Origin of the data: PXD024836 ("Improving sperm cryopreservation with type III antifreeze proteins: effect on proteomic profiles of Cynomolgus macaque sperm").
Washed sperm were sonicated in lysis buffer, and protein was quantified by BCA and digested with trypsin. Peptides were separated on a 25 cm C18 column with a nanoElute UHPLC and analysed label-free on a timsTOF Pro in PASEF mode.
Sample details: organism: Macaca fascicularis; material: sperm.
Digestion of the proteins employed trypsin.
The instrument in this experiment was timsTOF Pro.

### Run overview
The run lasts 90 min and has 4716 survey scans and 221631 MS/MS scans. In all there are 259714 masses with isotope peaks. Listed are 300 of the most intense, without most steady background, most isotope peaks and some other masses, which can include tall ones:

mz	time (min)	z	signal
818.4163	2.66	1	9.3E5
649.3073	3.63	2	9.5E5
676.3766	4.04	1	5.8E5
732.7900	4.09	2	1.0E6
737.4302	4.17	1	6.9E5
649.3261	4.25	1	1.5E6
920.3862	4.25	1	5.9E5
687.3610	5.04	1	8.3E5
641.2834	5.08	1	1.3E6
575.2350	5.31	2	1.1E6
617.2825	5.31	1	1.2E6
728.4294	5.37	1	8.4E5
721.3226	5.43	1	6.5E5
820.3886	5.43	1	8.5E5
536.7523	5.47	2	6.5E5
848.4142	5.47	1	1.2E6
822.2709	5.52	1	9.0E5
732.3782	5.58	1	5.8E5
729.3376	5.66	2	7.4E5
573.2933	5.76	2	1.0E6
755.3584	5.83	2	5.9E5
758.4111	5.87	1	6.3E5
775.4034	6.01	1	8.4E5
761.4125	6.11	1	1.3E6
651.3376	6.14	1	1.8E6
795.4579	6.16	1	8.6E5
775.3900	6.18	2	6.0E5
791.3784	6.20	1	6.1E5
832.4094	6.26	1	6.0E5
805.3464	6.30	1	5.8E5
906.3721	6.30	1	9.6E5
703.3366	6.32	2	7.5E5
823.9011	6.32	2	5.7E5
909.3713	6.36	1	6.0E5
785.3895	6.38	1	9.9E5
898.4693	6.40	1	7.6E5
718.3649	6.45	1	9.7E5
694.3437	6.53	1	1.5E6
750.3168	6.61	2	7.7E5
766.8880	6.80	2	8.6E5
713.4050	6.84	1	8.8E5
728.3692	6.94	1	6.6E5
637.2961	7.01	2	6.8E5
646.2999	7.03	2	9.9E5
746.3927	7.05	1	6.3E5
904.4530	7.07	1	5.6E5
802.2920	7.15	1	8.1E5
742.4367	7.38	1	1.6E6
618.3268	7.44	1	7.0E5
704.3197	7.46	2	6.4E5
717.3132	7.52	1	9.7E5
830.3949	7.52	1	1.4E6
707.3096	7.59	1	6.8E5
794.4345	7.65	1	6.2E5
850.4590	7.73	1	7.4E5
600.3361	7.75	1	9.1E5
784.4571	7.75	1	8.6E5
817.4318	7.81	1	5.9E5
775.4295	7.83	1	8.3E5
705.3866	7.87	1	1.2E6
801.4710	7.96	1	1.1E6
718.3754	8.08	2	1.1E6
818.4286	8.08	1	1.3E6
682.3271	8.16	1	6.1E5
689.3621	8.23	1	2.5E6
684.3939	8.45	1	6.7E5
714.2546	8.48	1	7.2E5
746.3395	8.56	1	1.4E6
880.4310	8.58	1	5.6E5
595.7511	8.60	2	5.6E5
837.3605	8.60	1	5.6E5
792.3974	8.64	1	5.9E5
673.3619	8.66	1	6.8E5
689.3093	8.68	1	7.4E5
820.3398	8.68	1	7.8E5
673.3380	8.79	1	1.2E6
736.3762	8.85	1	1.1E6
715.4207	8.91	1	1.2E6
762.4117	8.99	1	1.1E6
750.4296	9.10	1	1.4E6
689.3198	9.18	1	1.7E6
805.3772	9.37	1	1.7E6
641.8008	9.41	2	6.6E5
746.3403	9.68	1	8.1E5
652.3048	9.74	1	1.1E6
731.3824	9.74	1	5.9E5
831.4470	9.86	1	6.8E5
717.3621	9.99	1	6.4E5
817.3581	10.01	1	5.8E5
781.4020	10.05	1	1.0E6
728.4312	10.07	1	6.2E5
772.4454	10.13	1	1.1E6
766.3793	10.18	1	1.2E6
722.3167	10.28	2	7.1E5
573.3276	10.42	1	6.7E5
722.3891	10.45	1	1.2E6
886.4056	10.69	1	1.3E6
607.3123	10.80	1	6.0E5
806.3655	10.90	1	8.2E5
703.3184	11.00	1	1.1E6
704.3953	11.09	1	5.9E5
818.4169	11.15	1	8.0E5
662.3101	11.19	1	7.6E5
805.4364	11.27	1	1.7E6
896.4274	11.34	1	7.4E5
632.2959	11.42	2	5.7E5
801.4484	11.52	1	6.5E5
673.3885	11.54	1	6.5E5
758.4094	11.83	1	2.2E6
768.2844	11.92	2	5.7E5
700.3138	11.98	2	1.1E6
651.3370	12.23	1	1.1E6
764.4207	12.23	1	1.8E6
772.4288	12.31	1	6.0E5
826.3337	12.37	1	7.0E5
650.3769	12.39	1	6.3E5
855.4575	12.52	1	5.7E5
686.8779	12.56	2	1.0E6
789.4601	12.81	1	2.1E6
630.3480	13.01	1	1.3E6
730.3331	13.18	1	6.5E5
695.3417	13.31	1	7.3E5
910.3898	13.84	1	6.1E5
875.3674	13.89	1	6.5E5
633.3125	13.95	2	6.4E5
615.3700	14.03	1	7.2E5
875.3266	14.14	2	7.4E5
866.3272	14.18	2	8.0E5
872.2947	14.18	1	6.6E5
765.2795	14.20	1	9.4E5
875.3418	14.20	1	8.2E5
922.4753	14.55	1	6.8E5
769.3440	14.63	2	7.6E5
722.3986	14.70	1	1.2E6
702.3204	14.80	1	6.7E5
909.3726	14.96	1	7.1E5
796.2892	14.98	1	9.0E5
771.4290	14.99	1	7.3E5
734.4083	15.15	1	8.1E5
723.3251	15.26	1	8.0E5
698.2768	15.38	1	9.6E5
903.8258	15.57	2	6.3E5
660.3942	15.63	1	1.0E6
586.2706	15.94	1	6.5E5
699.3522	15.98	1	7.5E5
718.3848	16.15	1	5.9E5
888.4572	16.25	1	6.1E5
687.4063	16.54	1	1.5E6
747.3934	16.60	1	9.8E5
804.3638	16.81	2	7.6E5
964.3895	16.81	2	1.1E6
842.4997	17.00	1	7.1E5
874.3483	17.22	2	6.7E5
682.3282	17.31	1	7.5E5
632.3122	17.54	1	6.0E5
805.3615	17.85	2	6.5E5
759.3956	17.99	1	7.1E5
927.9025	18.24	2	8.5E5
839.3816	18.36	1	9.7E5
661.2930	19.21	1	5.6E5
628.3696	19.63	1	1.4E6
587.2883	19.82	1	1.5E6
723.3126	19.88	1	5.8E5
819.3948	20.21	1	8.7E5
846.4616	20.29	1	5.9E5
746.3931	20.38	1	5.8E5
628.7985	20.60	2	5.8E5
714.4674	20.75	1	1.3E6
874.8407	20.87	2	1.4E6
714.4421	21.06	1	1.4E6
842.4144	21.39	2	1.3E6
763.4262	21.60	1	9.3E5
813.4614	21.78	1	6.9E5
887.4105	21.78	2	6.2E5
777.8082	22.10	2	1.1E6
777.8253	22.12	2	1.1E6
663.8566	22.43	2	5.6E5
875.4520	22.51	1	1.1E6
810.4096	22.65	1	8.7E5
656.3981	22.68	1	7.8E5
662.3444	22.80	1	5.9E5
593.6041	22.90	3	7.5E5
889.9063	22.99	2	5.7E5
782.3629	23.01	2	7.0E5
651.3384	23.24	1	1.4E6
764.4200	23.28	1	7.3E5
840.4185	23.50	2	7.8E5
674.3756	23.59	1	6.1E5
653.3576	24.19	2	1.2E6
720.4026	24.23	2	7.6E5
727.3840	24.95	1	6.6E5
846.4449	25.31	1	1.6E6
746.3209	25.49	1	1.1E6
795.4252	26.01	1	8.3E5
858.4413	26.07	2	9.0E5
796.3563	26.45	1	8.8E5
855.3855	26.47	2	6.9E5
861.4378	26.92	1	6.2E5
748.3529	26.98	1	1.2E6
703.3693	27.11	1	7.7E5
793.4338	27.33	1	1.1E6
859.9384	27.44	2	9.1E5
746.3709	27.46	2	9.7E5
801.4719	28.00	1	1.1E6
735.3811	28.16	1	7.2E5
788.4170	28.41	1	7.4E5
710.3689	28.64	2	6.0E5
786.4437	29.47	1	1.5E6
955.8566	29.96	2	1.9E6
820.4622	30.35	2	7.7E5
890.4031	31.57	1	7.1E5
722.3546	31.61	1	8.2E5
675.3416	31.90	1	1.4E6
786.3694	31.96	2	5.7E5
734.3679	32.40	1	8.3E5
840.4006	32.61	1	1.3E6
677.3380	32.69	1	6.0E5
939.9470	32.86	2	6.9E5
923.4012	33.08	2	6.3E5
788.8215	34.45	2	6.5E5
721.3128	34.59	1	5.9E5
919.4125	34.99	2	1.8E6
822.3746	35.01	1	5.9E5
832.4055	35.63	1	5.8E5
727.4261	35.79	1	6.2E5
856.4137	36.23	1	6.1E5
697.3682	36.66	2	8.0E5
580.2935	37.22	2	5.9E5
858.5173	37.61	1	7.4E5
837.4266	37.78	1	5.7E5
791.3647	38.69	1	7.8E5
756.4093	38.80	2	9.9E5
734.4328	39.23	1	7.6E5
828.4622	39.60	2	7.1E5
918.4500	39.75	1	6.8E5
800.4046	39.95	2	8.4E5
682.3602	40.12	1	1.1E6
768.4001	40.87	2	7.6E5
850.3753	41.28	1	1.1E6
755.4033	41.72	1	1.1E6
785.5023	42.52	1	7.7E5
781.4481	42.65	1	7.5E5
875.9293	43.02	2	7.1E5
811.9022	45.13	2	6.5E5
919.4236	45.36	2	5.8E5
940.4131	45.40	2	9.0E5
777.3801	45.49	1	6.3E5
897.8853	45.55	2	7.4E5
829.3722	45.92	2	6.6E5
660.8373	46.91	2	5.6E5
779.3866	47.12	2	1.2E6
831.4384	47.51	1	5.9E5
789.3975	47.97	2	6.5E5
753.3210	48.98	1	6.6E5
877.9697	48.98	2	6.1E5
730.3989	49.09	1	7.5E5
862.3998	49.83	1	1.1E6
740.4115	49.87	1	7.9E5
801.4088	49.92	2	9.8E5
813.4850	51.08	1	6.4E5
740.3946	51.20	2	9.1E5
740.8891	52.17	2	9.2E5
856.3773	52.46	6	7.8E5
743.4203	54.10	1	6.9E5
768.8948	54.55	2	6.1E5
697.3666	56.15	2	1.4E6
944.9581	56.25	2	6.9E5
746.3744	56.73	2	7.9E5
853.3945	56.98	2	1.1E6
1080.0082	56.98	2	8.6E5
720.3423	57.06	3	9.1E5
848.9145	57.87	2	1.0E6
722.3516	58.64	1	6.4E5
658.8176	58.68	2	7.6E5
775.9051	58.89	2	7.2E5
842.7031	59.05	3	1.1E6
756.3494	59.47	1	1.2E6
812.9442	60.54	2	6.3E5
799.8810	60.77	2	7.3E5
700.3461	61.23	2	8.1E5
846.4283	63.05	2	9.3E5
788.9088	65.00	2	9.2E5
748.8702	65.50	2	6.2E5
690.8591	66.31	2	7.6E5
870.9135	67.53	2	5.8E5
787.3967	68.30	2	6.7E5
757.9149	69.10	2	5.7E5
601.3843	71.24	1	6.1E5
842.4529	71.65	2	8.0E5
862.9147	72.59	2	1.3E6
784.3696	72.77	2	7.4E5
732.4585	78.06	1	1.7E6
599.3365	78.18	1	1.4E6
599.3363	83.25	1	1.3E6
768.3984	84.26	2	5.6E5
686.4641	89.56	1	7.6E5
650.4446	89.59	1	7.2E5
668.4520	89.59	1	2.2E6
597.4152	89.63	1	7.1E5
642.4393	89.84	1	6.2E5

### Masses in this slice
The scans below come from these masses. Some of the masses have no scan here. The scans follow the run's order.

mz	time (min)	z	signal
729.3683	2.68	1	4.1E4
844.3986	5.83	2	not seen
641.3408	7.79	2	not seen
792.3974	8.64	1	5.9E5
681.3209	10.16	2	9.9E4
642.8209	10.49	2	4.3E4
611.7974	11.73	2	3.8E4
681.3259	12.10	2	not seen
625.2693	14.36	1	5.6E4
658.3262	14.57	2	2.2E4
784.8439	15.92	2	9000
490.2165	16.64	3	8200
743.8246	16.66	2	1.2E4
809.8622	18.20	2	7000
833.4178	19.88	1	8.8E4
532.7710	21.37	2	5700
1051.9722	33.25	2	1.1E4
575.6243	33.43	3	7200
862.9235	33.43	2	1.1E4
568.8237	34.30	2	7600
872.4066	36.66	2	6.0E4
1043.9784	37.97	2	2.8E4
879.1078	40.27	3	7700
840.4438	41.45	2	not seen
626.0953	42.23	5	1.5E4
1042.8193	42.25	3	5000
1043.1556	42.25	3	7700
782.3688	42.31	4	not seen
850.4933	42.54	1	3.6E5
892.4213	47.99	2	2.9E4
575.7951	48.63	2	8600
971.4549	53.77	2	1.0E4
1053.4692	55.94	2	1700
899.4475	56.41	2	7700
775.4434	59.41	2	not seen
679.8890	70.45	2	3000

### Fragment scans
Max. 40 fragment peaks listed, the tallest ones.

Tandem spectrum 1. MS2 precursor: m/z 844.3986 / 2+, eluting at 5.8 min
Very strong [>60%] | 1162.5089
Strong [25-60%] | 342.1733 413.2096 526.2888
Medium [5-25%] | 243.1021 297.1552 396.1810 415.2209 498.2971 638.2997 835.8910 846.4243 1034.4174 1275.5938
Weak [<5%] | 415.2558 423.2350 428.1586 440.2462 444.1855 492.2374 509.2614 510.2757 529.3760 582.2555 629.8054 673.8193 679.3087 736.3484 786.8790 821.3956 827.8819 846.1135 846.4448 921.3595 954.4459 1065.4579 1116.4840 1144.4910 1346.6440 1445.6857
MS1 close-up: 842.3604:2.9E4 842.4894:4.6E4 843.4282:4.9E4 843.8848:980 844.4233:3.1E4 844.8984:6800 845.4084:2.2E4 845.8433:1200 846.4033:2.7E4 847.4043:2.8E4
Annotated peaks:
1065.46 → y9
1162.51 → y10 +P
1275.59 → y11 +I
638.30 → y11²⁺
673.82 → y12²⁺ +A
1445.69 → y13 +V
342.17 → b3 +NQV
413.21 → b4 +A
526.29 → b5 +I
1144.49 → y10-H2O
396.18 → b4-NH3
509.26 → b5-NH3
498.30 → a5
835.89 → p-NH3²⁺
Proposed peptide: NQVAIPSQDQEHGHK [90%]

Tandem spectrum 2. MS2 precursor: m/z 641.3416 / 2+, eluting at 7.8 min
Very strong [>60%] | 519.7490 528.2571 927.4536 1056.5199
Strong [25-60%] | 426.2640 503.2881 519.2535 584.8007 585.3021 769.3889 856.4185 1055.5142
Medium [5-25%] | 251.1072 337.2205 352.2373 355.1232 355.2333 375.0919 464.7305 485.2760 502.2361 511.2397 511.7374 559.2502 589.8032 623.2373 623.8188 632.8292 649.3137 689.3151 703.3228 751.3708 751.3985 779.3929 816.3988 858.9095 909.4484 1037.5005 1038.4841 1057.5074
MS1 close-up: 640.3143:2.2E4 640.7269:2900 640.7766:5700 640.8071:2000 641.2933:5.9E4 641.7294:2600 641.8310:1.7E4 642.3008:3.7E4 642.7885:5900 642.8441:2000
Annotated peaks:
503.29 → y4
769.39 → y6 +EH
856.42 → y7 +S
927.45 → y8 +A
1055.51 → y9 +Q
528.26 → y9²⁺
584.80 → y10²⁺ +I
355.23 → b3 +LIQ
426.26 → b4 +A
779.39 → b7 +SEH
485.28 → y4-H2O
751.37 → y6-H2O
909.45 → y8-H2O
1037.50 → y9-H2O
1038.48 → y9-NH3
519.25 → y9-H2O²⁺
519.75 → y9-NH3²⁺
337.22 → b3-H2O
751.40 → a7
632.83 → p-NH3²⁺
585.30 → y10²⁺ iso1
1056.52 → y9 iso1
Proposed peptide: LIQASEHSLQR [99%]

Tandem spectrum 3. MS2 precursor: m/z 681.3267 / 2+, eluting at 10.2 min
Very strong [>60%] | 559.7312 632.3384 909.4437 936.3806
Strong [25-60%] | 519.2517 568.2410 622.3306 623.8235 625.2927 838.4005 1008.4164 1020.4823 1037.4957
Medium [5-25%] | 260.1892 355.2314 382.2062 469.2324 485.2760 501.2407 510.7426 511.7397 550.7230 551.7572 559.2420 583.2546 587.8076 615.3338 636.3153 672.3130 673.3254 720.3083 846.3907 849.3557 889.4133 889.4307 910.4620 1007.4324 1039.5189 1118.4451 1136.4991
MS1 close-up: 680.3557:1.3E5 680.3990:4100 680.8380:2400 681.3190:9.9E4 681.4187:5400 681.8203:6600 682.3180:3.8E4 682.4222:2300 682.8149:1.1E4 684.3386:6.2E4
Compared with scan 2, this peptide measures about 79.97 Da heavier. Recurring here: that scan's b3. Shifted by that mass, divided by the ion's charge: scan 2's y4 to 583.25, y6 to 849.36, y7 to 936.38, y8 to 1007.43, y9²⁺ to 568.24.
Annotated peaks:
583.25 → y4
720.31 → y5 +H
849.36 → y6 +E
936.38 → y7 +S
1007.43 → y8 +A
568.24 → y9²⁺ +Q
355.23 → b3 +LIQ
485.28 → y4-H3PO4
622.33 → y5-H3PO4
838.40 → y7-H3PO4
909.44 → y8-H3PO4
1037.50 → y9-H3PO4
1118.45 → y9-NH3
519.25 → y9-H3PO4²⁺
559.24 → y9-H2O²⁺
559.73 → y9-NH3²⁺
632.34 → p-H3PO4²⁺
672.31 → p-H2O²⁺
Proposed peptide: LIQASEHS(ph)LQR [95%]

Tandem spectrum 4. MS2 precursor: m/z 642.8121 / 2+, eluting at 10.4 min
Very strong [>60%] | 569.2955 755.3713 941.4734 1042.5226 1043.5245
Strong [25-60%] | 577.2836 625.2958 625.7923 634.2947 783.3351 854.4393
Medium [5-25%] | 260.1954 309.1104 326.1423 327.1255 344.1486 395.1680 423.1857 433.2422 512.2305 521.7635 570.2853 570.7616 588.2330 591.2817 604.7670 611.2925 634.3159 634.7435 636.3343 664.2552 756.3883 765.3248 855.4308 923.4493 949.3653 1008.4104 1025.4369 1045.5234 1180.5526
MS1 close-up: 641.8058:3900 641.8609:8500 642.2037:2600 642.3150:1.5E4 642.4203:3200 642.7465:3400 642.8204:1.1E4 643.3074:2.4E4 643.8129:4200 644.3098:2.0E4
Annotated peaks:
260.20 → y2 +IK
569.30 → y5 +HGD
755.37 → y6 +W
854.44 → y7 +V
941.47 → y8 +S
1042.52 → y9 +T
521.76 → y9²⁺
344.15 → b3 +NQT
1025.44 → b9
923.45 → y8-H2O
577.28 → y10-NH3²⁺
326.14 → b3-H2O
327.13 → b3-NH3
512.23 → b5-H2O
1008.41 → b9-NH3
634.29 → p-NH3²⁺
1043.52 → y9 iso1
Proposed peptide: NQTSVWHGDIK [99%]

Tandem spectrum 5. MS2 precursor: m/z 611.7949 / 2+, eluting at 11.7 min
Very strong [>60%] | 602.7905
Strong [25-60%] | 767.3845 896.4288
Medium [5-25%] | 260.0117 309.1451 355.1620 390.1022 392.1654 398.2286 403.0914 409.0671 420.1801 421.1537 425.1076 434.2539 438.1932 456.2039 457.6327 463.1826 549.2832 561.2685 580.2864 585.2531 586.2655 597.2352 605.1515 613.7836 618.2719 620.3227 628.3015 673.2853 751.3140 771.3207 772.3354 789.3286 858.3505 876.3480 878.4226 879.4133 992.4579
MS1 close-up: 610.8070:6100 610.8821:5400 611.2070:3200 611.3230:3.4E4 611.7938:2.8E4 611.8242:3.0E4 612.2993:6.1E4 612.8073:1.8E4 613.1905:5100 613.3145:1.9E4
Annotated peaks:
434.25 → y4
549.28 → y5 +D
620.32 → y6 +A
767.38 → y7 +F
896.43 → y8 +E
456.20 → b4
789.33 → b7 +FAD
876.35 → b8 +S
878.42 → y8-H2O
879.41 → y8-NH3
438.19 → b4-H2O
585.25 → b5-H2O
771.32 → b7-H2O
858.35 → b8-H2O
602.79 → p-H2O²⁺
Proposed peptide: (pyro)-ESKEFADSISK [70%]; or none of these [30%]

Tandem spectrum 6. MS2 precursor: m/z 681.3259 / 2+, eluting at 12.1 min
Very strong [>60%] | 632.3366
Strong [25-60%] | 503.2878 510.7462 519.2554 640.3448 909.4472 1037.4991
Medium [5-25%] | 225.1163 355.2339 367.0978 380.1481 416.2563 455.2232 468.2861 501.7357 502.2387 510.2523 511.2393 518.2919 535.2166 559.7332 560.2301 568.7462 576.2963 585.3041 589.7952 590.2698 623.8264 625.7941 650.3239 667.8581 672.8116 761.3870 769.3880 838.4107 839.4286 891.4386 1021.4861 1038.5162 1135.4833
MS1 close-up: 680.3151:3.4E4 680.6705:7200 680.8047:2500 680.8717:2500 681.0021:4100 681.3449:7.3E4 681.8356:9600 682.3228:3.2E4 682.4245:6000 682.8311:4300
Relative to scan 2, the neutral mass is about 79.97 Da heavier. The peaks in common include that scan's b3, y4 and y6. Moved by the same mass: that scan's y9 to 1135.48.
Annotated peaks:
416.26 → y3 +LQR
503.29 → y4 +S
640.34 → y5 +H
769.39 → y6 +E
1135.48 → y9 +QAS(ph)
355.23 → b3 +LIQ
838.41 → y7-H3PO4
909.45 → y8-H3PO4
455.22 → y8-H3PO4²⁺
1037.50 → y9-H3PO4
519.26 → y9-H3PO4²⁺
559.73 → y9-NH3²⁺
761.39 → b7-H3PO4
632.34 → p-H3PO4²⁺
672.81 → p-NH3²⁺
367.10 → int. QAS(ph)
Proposed peptide: LIQAS(ph)EHSLQR [99%]

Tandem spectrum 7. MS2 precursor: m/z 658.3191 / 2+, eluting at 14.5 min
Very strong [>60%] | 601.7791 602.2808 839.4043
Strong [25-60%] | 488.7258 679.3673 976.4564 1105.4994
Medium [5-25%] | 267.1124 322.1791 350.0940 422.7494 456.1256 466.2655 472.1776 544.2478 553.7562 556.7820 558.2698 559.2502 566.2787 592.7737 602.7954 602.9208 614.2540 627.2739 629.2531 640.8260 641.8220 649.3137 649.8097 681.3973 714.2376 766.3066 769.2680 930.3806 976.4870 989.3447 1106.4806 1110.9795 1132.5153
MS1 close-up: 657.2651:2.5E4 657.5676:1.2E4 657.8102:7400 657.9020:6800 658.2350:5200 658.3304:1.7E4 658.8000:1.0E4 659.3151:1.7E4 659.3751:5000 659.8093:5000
Annotated peaks:
679.37 → y5
839.40 → y6 +C(cam)
976.46 → y7 +H
1105.50 → y8 +E
601.78 → y9²⁺ +P
544.25 → y8-H2O²⁺
592.77 → y9-H2O²⁺
649.31 → p-H2O²⁺
649.81 → p-NH3²⁺
766.31 → int. PEHC(cam)IE
Proposed peptide: LPEHC(cam)IEYVR [99%]

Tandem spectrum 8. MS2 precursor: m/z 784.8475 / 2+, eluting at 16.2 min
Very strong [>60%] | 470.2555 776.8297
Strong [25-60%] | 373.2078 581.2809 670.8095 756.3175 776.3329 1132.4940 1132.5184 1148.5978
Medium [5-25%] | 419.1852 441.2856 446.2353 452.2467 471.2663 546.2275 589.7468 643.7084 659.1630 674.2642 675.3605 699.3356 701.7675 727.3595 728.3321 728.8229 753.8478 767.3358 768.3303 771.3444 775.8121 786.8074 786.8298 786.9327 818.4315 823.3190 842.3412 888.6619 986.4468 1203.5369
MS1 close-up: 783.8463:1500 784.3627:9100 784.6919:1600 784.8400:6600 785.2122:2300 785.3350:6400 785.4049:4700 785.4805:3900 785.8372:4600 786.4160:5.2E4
Annotated peaks:
373.21 → y3 +PEK
470.26 → y4 +P
727.36 → y6 +QE
1132.52 → y9 +FEE
1203.54 → y10 +A
670.81 → y11²⁺ +H
842.34 → b7
452.25 → y4-H2O
589.75 → b10-H2O²⁺
776.33 → p-NH3²⁺
776.83 → p-NH3²⁺ iso1
Proposed peptide: NNHAFEEQEPPEK [99%]

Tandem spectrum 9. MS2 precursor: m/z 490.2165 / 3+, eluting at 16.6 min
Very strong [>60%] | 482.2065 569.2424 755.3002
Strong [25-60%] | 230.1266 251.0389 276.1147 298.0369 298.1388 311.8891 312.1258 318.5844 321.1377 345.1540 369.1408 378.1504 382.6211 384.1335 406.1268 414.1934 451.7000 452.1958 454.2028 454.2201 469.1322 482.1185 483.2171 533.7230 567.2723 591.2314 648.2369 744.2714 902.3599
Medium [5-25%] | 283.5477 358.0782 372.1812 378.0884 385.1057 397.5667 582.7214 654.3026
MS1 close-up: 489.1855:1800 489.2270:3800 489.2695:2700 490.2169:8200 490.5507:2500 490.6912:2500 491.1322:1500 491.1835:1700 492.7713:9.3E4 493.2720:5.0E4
Annotated peaks: -
Proposed peptide: unassigned

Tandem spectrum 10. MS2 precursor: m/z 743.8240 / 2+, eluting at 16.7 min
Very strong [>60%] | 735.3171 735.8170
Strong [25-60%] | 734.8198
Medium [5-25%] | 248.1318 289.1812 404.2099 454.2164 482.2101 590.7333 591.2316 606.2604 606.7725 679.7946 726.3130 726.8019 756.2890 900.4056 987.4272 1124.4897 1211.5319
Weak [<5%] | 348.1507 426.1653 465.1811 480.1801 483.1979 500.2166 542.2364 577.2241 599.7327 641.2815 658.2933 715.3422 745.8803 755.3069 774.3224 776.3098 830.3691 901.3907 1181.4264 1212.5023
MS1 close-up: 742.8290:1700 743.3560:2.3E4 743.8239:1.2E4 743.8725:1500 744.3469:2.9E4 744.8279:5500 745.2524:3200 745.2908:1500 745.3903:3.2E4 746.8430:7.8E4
Annotated peaks:
289.18 → y3 +AAK
404.21 → y4 +D
900.41 → y8
987.43 → y9 +S
1124.49 → y10 +H
1211.53 → y11 +S
606.26 → y11²⁺
679.79 → y12²⁺ +F
500.22 → b4
658.29 → b6 +SA
542.24 → b9²⁺ +DFY
599.73 → b10²⁺ +D
482.21 → b4-H2O
483.20 → b4-NH3
755.31 → b7-H2O
756.29 → b7-NH3
1181.43 → b10-NH3
590.73 → b10-H2O²⁺
591.23 → b10-NH3²⁺
734.82 → p-H2O²⁺
735.32 → p-NH3²⁺
426.17 → int. DFY
735.82 → p-NH3²⁺ iso1
Proposed peptide: QFSHSADFYDAAK [99%]

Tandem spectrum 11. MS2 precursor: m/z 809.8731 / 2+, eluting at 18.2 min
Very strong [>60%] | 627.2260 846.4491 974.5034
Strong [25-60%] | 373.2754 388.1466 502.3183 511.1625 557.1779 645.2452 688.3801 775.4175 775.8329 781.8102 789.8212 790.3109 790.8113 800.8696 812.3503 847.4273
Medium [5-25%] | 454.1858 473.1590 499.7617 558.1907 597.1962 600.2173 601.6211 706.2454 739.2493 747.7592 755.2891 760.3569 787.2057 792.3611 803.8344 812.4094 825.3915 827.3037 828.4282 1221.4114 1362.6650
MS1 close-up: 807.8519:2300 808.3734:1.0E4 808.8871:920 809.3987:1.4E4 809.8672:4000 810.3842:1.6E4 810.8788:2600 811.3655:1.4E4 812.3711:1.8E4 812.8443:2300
Annotated peaks:
373.28 → y3 +LLK
502.32 → y4 +E
688.38 → y6 +GE
775.42 → y7 +S
846.45 → y8 +A
974.50 → y9 +Q
645.25 → b6
828.43 → y8-H2O
557.18 → b5-NH3
627.23 → b6-H2O
755.29 → b7-H2O
827.30 → b8-NH3
800.87 → p-H2O²⁺
Proposed peptide: EQSDNAQASGEELLK [90%]

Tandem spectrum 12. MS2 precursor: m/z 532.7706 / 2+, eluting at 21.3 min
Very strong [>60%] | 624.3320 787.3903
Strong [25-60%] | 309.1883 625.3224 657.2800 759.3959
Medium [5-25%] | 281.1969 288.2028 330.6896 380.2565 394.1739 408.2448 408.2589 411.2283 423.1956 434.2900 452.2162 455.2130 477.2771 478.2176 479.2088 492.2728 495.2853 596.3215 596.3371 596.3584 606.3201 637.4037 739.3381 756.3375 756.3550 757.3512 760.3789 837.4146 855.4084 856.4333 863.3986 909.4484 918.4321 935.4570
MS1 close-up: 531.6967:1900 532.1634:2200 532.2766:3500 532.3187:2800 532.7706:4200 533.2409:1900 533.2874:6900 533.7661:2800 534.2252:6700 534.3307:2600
Annotated peaks: -
Proposed peptide: not identified

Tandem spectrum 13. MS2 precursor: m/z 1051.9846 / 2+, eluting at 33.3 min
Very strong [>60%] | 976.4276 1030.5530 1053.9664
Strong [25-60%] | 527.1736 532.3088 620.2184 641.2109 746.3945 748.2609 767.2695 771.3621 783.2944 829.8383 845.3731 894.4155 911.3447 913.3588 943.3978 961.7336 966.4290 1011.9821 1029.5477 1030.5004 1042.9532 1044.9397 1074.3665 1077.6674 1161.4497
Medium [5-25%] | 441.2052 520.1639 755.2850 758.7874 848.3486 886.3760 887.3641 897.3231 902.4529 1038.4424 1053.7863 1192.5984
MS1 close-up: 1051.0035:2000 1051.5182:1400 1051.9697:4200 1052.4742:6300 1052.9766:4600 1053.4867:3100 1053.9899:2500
Annotated peaks:
532.31 → y5
1029.55 → y10
1192.60 → y11 +Y
527.17 → b4
641.21 → b5 +N
783.29 → b7 +AA
911.34 → b8 +Q
1161.45 → b10 +YS
1042.95 → p-H2O²⁺
Proposed peptide: YM(ox)ESNAAQYSPEALASVQK [90%]

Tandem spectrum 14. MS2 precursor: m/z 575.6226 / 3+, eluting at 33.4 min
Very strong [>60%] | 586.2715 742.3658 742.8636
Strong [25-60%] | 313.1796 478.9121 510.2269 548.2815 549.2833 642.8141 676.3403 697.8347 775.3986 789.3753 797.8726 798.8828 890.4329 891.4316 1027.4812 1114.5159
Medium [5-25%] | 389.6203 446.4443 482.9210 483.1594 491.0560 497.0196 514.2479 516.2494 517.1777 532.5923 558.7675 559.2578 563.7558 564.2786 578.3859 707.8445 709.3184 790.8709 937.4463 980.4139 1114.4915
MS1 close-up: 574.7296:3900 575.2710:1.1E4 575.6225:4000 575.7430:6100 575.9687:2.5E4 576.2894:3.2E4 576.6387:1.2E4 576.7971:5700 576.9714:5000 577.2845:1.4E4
Annotated peaks:
548.28 → y4
676.34 → y5 +Q
775.40 → y6 +V
890.43 → y7 +D
1027.48 → y8 +H
514.25 → y8²⁺
1114.52 → y9 +S
586.27 → y10²⁺ +G
642.81 → y11²⁺ +L
742.37 → y13²⁺ +AQ
313.18 → b3 +LQA
697.83 → y12-H2O²⁺
797.87 → y14-NH3²⁺
742.86 → y13²⁺ iso1
Proposed peptide: LQAQLGSHDVQEMLR [99%]

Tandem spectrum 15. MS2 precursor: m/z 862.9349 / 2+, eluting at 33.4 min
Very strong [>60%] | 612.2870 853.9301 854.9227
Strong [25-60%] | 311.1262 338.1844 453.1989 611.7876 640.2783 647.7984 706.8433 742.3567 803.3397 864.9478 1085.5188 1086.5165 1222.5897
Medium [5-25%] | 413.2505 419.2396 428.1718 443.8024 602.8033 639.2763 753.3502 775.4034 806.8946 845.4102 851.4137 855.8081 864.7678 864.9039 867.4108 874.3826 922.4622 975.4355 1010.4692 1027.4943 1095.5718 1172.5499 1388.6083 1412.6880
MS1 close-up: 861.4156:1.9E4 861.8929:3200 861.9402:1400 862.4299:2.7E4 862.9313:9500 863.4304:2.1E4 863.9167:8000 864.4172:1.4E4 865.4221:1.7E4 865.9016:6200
The same neutral mass as scan 14, in a different charge state and at about the same time. Shared peaks include scan 14's y6, y8 and y13²⁺.
Annotated peaks:
419.24 → y3 +MLR
775.40 → y6 +VQE
1027.49 → y8 +HD
1412.69 → y12
706.84 → y12²⁺
742.36 → y13²⁺ +A
1010.47 → y8-NH3
853.93 → p-H2O²⁺
Proposed peptide: LQAQLGSHDVQEMLR [90%]
Likely interfering peptide: GC(cam)TALHYAVLADDYR (2+), giving b6 640.28, b7 803.34, y7 851.41, b8 874.38, y9 1085.52

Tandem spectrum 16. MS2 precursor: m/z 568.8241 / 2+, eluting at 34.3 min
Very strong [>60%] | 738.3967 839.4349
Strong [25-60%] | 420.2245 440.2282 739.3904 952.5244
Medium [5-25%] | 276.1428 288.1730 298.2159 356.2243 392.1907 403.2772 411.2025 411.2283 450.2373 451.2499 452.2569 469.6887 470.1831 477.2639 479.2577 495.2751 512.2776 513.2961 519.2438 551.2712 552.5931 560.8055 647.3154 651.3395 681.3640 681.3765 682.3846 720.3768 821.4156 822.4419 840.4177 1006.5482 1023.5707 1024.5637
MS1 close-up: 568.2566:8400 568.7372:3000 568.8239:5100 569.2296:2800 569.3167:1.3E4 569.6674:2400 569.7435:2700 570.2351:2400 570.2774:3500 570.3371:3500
Annotated peaks:
440.23 → y4
681.38 → y6 +LQ
738.40 → y7 +G
839.43 → y8 +T
420.22 → y8²⁺
952.52 → y9 +L
1023.57 → y10 +A
512.28 → y10²⁺
298.22 → b3 +IAL
551.27 → y5-NH3
276.14 → y5-NH3²⁺
411.23 → y8-H2O²⁺
1006.55 → y10-NH3
Proposed peptide: IALTGLQHAGR [99%]

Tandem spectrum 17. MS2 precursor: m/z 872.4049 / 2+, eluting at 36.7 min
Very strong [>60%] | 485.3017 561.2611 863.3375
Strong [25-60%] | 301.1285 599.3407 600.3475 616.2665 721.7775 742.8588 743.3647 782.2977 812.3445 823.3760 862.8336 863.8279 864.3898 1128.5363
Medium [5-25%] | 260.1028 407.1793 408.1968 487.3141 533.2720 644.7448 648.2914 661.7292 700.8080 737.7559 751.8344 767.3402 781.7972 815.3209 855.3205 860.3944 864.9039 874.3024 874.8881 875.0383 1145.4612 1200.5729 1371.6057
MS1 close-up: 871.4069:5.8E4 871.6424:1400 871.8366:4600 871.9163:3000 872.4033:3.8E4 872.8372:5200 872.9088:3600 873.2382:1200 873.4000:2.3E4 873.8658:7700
Annotated peaks:
485.30 → y4
599.34 → y5 +N
1128.54 → y10
742.86 → y14²⁺
260.10 → b2 +VC(cam)
616.27 → b6
1145.46 → b11
743.36 → y14²⁺ iso1
Proposed peptide: VC(cam)IGDAEDDGLNPIQK [90%]

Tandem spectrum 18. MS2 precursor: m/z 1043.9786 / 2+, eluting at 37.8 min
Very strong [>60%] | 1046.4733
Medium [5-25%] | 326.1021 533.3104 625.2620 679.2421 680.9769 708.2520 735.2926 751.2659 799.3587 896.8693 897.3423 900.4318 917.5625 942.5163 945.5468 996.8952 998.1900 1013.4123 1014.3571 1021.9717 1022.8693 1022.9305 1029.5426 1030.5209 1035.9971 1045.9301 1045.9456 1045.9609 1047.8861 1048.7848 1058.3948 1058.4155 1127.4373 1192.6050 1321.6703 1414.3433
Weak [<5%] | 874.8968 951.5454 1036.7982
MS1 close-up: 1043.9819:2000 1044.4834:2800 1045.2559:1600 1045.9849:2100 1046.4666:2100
Annotated peaks:
942.52 → y9
1029.54 → y10 +S
1192.61 → y11 +Y
1058.42 → b9
679.24 → b6-NH3
1127.44 → b10-H2O
Proposed peptide: YMESNAAQYSPEALASVQK [60%]; or none of these [40%]

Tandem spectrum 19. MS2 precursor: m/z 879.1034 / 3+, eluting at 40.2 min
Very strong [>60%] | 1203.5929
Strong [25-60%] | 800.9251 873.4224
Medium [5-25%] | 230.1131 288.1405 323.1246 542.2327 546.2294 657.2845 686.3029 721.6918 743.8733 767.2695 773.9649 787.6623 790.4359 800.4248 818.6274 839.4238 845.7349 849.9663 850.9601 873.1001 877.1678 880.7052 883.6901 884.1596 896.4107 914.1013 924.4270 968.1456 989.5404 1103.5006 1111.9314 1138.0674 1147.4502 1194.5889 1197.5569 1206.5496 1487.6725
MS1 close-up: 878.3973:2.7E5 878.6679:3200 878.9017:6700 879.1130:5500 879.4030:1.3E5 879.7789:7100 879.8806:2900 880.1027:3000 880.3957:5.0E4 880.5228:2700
Annotated peaks: -
Proposed peptide: no peptide assigned

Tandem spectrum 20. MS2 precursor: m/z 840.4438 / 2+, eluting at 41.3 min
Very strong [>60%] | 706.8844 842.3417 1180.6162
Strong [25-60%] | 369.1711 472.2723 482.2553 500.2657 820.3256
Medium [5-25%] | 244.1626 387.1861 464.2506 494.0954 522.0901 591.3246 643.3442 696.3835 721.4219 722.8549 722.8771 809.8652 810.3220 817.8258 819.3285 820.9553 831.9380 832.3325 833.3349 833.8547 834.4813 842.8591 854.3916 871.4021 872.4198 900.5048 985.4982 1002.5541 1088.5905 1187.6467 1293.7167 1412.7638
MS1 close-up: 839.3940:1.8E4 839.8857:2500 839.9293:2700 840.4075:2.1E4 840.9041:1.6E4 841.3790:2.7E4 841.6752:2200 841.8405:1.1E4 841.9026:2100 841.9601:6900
Annotated peaks:
1180.62 → y11
1293.72 → y12 +L
387.19 → b4
500.27 → b5 +L
696.38 → b7 +PV
854.39 → y8-NH3
369.17 → b4-H2O
482.26 → b5-H2O
472.27 → a5
831.94 → p-NH3²⁺
Proposed peptide: SPTTLPVITTAHISQN [60%]; or none of these [40%]

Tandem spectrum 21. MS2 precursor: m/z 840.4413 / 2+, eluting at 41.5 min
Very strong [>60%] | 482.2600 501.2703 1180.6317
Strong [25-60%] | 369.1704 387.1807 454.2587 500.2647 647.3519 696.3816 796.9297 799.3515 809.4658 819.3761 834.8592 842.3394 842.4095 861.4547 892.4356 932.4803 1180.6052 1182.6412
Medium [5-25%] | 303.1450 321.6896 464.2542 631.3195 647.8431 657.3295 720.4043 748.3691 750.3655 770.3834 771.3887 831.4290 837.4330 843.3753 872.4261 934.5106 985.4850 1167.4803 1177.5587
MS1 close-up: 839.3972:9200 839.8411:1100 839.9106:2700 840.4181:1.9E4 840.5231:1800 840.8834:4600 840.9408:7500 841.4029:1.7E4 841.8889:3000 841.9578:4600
Annotated peaks:
770.38 → y7
1180.63 → y11
647.35 → y12²⁺ +L
796.93 → y15²⁺ +PTT
387.18 → b4
500.26 → b5 +L
696.38 → b7 +PV
809.47 → b8 +I
369.17 → b4-H2O
482.26 → b5-H2O
831.43 → p-H2O²⁺
Proposed peptide: SPTTLPVITTAHISQN [80%]; or none of these [20%]

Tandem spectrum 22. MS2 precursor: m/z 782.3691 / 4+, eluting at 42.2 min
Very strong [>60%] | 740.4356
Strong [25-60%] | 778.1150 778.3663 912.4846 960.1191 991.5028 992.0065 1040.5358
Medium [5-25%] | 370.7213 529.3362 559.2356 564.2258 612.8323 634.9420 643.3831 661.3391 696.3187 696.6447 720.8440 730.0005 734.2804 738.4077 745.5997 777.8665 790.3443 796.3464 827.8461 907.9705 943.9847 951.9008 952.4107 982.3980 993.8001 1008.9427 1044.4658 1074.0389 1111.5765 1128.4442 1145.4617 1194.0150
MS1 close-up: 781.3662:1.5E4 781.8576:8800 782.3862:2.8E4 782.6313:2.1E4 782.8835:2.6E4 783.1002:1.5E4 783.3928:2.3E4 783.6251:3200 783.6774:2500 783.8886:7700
Annotated peaks:
529.34 → y4
643.38 → y5 +N
740.44 → y6 +P
370.72 → y6²⁺
912.48 → y8 +GD
1040.54 → y9 +Q
1111.58 → y10 +A
612.83 → y11²⁺ +L
991.50 → y18²⁺
661.34 → y18³⁺
960.12 → y25³⁺
993.80 → y26³⁺ +T
745.60 → y26⁴⁺
734.28 → b6
982.40 → b8 +FT
1145.46 → b9 +Y
951.90 → b16²⁺
634.94 → b16³⁺
696.32 → b18³⁺ +LA
1194.02 → b21²⁺ +QGD
796.35 → b21³⁺
564.23 → b9-H2O²⁺
777.87 → p-H2O⁴⁺
778.12 → p-NH3⁴⁺
778.37 → p-NH3⁴⁺ iso1
952.41 → b16²⁺ iso1
992.01 → y18²⁺ iso1
Proposed peptide: FTSTC(cam)HFTYPASHDLHLAQGDPNQLLR [90%]

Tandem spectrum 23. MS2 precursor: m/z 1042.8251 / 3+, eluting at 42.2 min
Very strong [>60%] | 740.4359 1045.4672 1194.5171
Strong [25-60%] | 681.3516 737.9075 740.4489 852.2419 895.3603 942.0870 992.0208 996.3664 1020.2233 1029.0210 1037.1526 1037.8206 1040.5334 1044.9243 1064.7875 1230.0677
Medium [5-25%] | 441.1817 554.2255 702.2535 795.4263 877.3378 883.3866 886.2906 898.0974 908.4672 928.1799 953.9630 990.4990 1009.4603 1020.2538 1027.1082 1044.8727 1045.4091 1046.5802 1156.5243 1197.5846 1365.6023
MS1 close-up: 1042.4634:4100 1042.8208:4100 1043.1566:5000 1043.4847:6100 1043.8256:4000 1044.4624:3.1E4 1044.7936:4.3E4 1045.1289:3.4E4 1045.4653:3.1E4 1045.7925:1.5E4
Annotated peaks:
740.44 → y6
1040.53 → y9 +QGD
737.91 → y13²⁺
795.43 → y14²⁺ +D
441.18 → b7²⁺
883.39 → b15²⁺
1037.15 → p-NH3³⁺
Proposed peptide: FTSTC(cam)HFTYPASHDLHLAQGDPNQLLR [60%]; or none of these [40%]

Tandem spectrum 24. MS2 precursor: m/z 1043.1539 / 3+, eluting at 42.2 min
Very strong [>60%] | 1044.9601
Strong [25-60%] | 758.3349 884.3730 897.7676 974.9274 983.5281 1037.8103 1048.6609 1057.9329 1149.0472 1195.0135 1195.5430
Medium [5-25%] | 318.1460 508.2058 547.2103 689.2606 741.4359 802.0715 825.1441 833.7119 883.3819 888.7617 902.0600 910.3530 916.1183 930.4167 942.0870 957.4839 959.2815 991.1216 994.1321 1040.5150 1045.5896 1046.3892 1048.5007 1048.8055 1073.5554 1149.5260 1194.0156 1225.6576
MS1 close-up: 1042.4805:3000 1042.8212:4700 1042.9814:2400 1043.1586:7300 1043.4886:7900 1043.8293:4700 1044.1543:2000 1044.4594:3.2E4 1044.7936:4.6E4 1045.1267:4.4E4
Annotated peaks: -
Proposed peptide: unassigned

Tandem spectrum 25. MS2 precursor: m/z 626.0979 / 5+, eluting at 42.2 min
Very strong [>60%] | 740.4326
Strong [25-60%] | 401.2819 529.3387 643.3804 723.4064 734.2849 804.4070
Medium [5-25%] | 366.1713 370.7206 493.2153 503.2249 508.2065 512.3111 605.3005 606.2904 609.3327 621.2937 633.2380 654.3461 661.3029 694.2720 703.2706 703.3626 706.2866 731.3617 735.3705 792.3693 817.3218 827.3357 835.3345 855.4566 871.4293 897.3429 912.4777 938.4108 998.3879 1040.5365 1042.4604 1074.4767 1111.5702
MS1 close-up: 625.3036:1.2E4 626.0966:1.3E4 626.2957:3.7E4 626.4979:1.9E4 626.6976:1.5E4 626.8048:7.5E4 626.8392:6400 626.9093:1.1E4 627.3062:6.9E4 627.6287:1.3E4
Same neutral mass as scan 22, in a different charge state and at about the same time. Shared peaks include that scan's b6, y4, y5, y6, y6²⁺, y8, y9 and y10.
Annotated peaks:
401.28 → y3 +LLR
529.34 → y4 +Q
643.38 → y5 +N
740.43 → y6 +P
370.72 → y6²⁺
855.46 → y7 +D
912.48 → y8 +G
1040.54 → y9 +Q
1111.57 → y10 +A
734.28 → b6
512.31 → y4-NH3
723.41 → y6-NH3
706.29 → a6
366.17 → int. HDL
508.21 → int. PASHD
621.29 → int. PASHDL
Proposed peptide: FTSTC(cam)HFTYPASHDLHLAQGDPNQLLR [90%]

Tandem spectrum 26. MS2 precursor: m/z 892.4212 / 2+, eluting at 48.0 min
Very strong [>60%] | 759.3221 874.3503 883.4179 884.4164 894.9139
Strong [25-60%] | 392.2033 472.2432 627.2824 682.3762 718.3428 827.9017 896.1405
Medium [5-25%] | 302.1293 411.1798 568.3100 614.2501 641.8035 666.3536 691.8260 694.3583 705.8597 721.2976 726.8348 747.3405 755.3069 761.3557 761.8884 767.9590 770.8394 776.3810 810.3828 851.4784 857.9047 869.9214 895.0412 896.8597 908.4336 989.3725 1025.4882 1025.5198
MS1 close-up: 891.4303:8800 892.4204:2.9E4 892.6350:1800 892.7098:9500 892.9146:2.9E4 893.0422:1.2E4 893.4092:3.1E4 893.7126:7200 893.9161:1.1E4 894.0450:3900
Annotated peaks:
759.32 → y5
874.35 → y6 +D
989.37 → y7 +D
827.90 → y13²⁺
472.24 → b4
682.38 → b6 +PL
1025.52 → b9 +LDD
883.42 → p-H2O²⁺
Proposed peptide: ESVRPLLDDEEYYR [90%]

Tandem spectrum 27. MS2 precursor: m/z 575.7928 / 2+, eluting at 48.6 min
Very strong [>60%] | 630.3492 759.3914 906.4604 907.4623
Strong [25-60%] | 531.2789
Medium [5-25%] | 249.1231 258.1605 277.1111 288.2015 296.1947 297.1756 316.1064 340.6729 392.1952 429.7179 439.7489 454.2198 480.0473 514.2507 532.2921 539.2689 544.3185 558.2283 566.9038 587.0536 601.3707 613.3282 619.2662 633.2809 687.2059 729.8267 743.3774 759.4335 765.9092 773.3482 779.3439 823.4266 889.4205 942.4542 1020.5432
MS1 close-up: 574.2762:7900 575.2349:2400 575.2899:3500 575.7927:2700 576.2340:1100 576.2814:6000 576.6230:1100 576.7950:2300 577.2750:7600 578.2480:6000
Annotated peaks:
288.20 → y2 +LR
531.28 → y4 +QD
630.35 → y5 +V
759.39 → y6 +E
906.46 → y7 +F
392.20 → b3 +MLF
514.25 → y4-NH3
613.33 → y5-NH3
889.42 → y7-NH3
907.46 → y7 iso1
Proposed peptide: MLFEVQDLR [99%]

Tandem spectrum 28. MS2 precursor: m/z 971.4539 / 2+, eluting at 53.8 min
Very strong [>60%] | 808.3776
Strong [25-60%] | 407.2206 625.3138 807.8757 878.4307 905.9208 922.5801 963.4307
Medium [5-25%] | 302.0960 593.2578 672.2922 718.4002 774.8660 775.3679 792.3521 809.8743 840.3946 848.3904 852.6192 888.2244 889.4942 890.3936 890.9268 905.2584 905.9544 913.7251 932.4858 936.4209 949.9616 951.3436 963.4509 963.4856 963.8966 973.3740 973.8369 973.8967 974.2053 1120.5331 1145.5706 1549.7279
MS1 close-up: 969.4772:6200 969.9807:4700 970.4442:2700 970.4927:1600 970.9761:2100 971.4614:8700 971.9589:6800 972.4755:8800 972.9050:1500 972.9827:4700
Annotated peaks:
718.40 → y5
1145.57 → y8 +TYY
807.88 → y13²⁺
Proposed peptide: DVLPEDAGTYYC(cam)VK(carb)LR [35%]; or none of these [65%]

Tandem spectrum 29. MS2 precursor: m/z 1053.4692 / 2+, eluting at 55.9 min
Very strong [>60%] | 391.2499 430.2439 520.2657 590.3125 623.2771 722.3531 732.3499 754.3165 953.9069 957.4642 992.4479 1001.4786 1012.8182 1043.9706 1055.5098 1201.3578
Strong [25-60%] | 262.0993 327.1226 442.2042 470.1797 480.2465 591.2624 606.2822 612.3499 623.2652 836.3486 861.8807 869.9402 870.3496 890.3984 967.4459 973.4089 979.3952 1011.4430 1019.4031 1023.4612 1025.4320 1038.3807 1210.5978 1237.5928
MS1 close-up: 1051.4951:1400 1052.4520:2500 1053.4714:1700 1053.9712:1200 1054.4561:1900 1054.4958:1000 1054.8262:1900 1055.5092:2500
Annotated peaks:
870.35 → y7
623.28 → b5
722.35 → b6 +V
442.20 → b4-H2O
890.40 → b8-H2O
Proposed peptide: IVC(cam)SYVGENTLC(cam)ESQYLA [60%]; or none of these [40%]

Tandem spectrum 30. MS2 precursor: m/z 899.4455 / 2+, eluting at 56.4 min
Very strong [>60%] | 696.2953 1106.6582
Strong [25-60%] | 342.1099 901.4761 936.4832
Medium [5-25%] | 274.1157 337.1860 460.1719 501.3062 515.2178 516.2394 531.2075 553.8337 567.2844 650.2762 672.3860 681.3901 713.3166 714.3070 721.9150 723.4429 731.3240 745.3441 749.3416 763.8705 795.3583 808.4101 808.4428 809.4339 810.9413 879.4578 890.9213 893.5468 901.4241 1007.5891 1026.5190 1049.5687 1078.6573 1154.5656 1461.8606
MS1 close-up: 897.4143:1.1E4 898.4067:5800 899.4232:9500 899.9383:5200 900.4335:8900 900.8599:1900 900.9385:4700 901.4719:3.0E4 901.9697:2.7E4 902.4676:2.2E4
Annotated peaks:
567.28 → y5
879.46 → y8 +AQI
936.48 → y9 +G
1049.57 → y10 +L
650.28 → b6
749.34 → b7 +V
731.32 → b7-H2O
Proposed peptide: FDQSATVLGAQIFTSGR [90%]

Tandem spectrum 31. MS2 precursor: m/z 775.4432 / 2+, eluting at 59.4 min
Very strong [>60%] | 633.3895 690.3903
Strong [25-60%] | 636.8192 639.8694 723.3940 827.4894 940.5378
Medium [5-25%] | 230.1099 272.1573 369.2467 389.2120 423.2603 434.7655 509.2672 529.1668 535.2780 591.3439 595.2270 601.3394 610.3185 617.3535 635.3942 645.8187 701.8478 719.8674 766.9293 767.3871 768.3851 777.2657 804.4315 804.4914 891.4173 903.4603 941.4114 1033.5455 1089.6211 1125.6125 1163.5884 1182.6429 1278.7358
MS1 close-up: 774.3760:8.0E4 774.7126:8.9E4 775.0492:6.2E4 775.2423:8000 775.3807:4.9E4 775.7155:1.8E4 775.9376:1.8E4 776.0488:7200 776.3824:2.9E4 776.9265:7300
Annotated peaks:
617.35 → y7
827.49 → y9 +PL
591.34 → y13²⁺
1278.74 → y14 +P
639.87 → y14²⁺
690.39 → y15²⁺ +T
272.16 → b3 +GLT
610.32 → b7
723.39 → b8 +L
1089.62 → b12
509.27 → b6-H2O
766.93 → p-NH3²⁺
Proposed peptide: GLTPTGT(-h2o)LPLGVLSGGK [20%]; or GLTPT(-h2o)GTLPLGVLSGGK [15%]; or none of these [65%]
These differ only in where the modification sits.

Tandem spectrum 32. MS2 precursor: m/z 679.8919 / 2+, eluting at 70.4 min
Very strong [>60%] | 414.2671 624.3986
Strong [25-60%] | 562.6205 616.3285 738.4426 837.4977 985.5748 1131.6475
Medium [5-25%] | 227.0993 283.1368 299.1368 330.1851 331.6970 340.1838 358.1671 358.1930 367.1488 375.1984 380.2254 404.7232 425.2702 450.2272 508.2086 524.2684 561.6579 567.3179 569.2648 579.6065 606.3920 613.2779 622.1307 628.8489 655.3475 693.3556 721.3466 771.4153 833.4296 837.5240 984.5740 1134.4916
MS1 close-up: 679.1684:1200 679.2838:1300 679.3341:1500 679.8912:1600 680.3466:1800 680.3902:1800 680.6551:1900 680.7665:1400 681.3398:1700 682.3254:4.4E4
Annotated peaks:
414.27 → y4
624.40 → y6 +PI
738.44 → y7 +N
837.52 → y8 +V
984.57 → y9 +F
1131.65 → y10 +F
375.20 → b3 +NLF
358.17 → b3-NH3
Proposed peptide: NLFFVNPIPLGK [99%]

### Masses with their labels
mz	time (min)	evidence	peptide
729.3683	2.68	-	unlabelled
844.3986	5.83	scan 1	NQVAIPSQDQEHGHK
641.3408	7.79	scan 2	LIQASEHSLQR
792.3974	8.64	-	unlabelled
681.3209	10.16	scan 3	LIQASEHS(ph)LQR
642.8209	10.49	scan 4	NQTSVWHGDIK
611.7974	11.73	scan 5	(pyro)-ESKEFADSISK (uncertain)
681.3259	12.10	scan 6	LIQAS(ph)EHSLQR
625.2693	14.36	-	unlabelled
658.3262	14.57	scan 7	LPEHC(cam)IEYVR
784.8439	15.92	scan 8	NNHAFEEQEPPEK
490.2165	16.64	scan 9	unlabelled
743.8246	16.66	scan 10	QFSHSADFYDAAK
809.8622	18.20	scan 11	EQSDNAQASGEELLK
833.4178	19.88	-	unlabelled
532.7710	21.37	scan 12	unlabelled
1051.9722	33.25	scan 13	YM(ox)ESNAAQYSPEALASVQK
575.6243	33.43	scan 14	LQAQLGSHDVQEMLR
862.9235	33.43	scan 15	LQAQLGSHDVQEMLR
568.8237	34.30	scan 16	IALTGLQHAGR
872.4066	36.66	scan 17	VC(cam)IGDAEDDGLNPIQK
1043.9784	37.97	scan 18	YMESNAAQYSPEALASVQK (uncertain)
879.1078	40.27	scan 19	unlabelled
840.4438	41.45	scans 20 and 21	SPTTLPVITTAHISQN (uncertain)
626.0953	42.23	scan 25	FTSTC(cam)HFTYPASHDLHLAQGDPNQLLR
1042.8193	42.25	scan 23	FTSTC(cam)HFTYPASHDLHLAQGDPNQLLR (uncertain)
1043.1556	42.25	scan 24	unlabelled
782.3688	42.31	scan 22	FTSTC(cam)HFTYPASHDLHLAQGDPNQLLR
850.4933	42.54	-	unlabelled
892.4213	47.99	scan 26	ESVRPLLDDEEYYR
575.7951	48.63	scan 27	MLFEVQDLR
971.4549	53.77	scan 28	DVLPEDAGTYYC(cam)VK(carb)LR (only a guess)
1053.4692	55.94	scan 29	IVC(cam)SYVGENTLC(cam)ESQYLA (uncertain)
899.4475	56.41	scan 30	FDQSATVLGAQIFTSGR
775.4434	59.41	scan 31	GLTPTGT(-h2o)LPLGVLSGGK (only a guess)
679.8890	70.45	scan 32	NLFFVNPIPLGK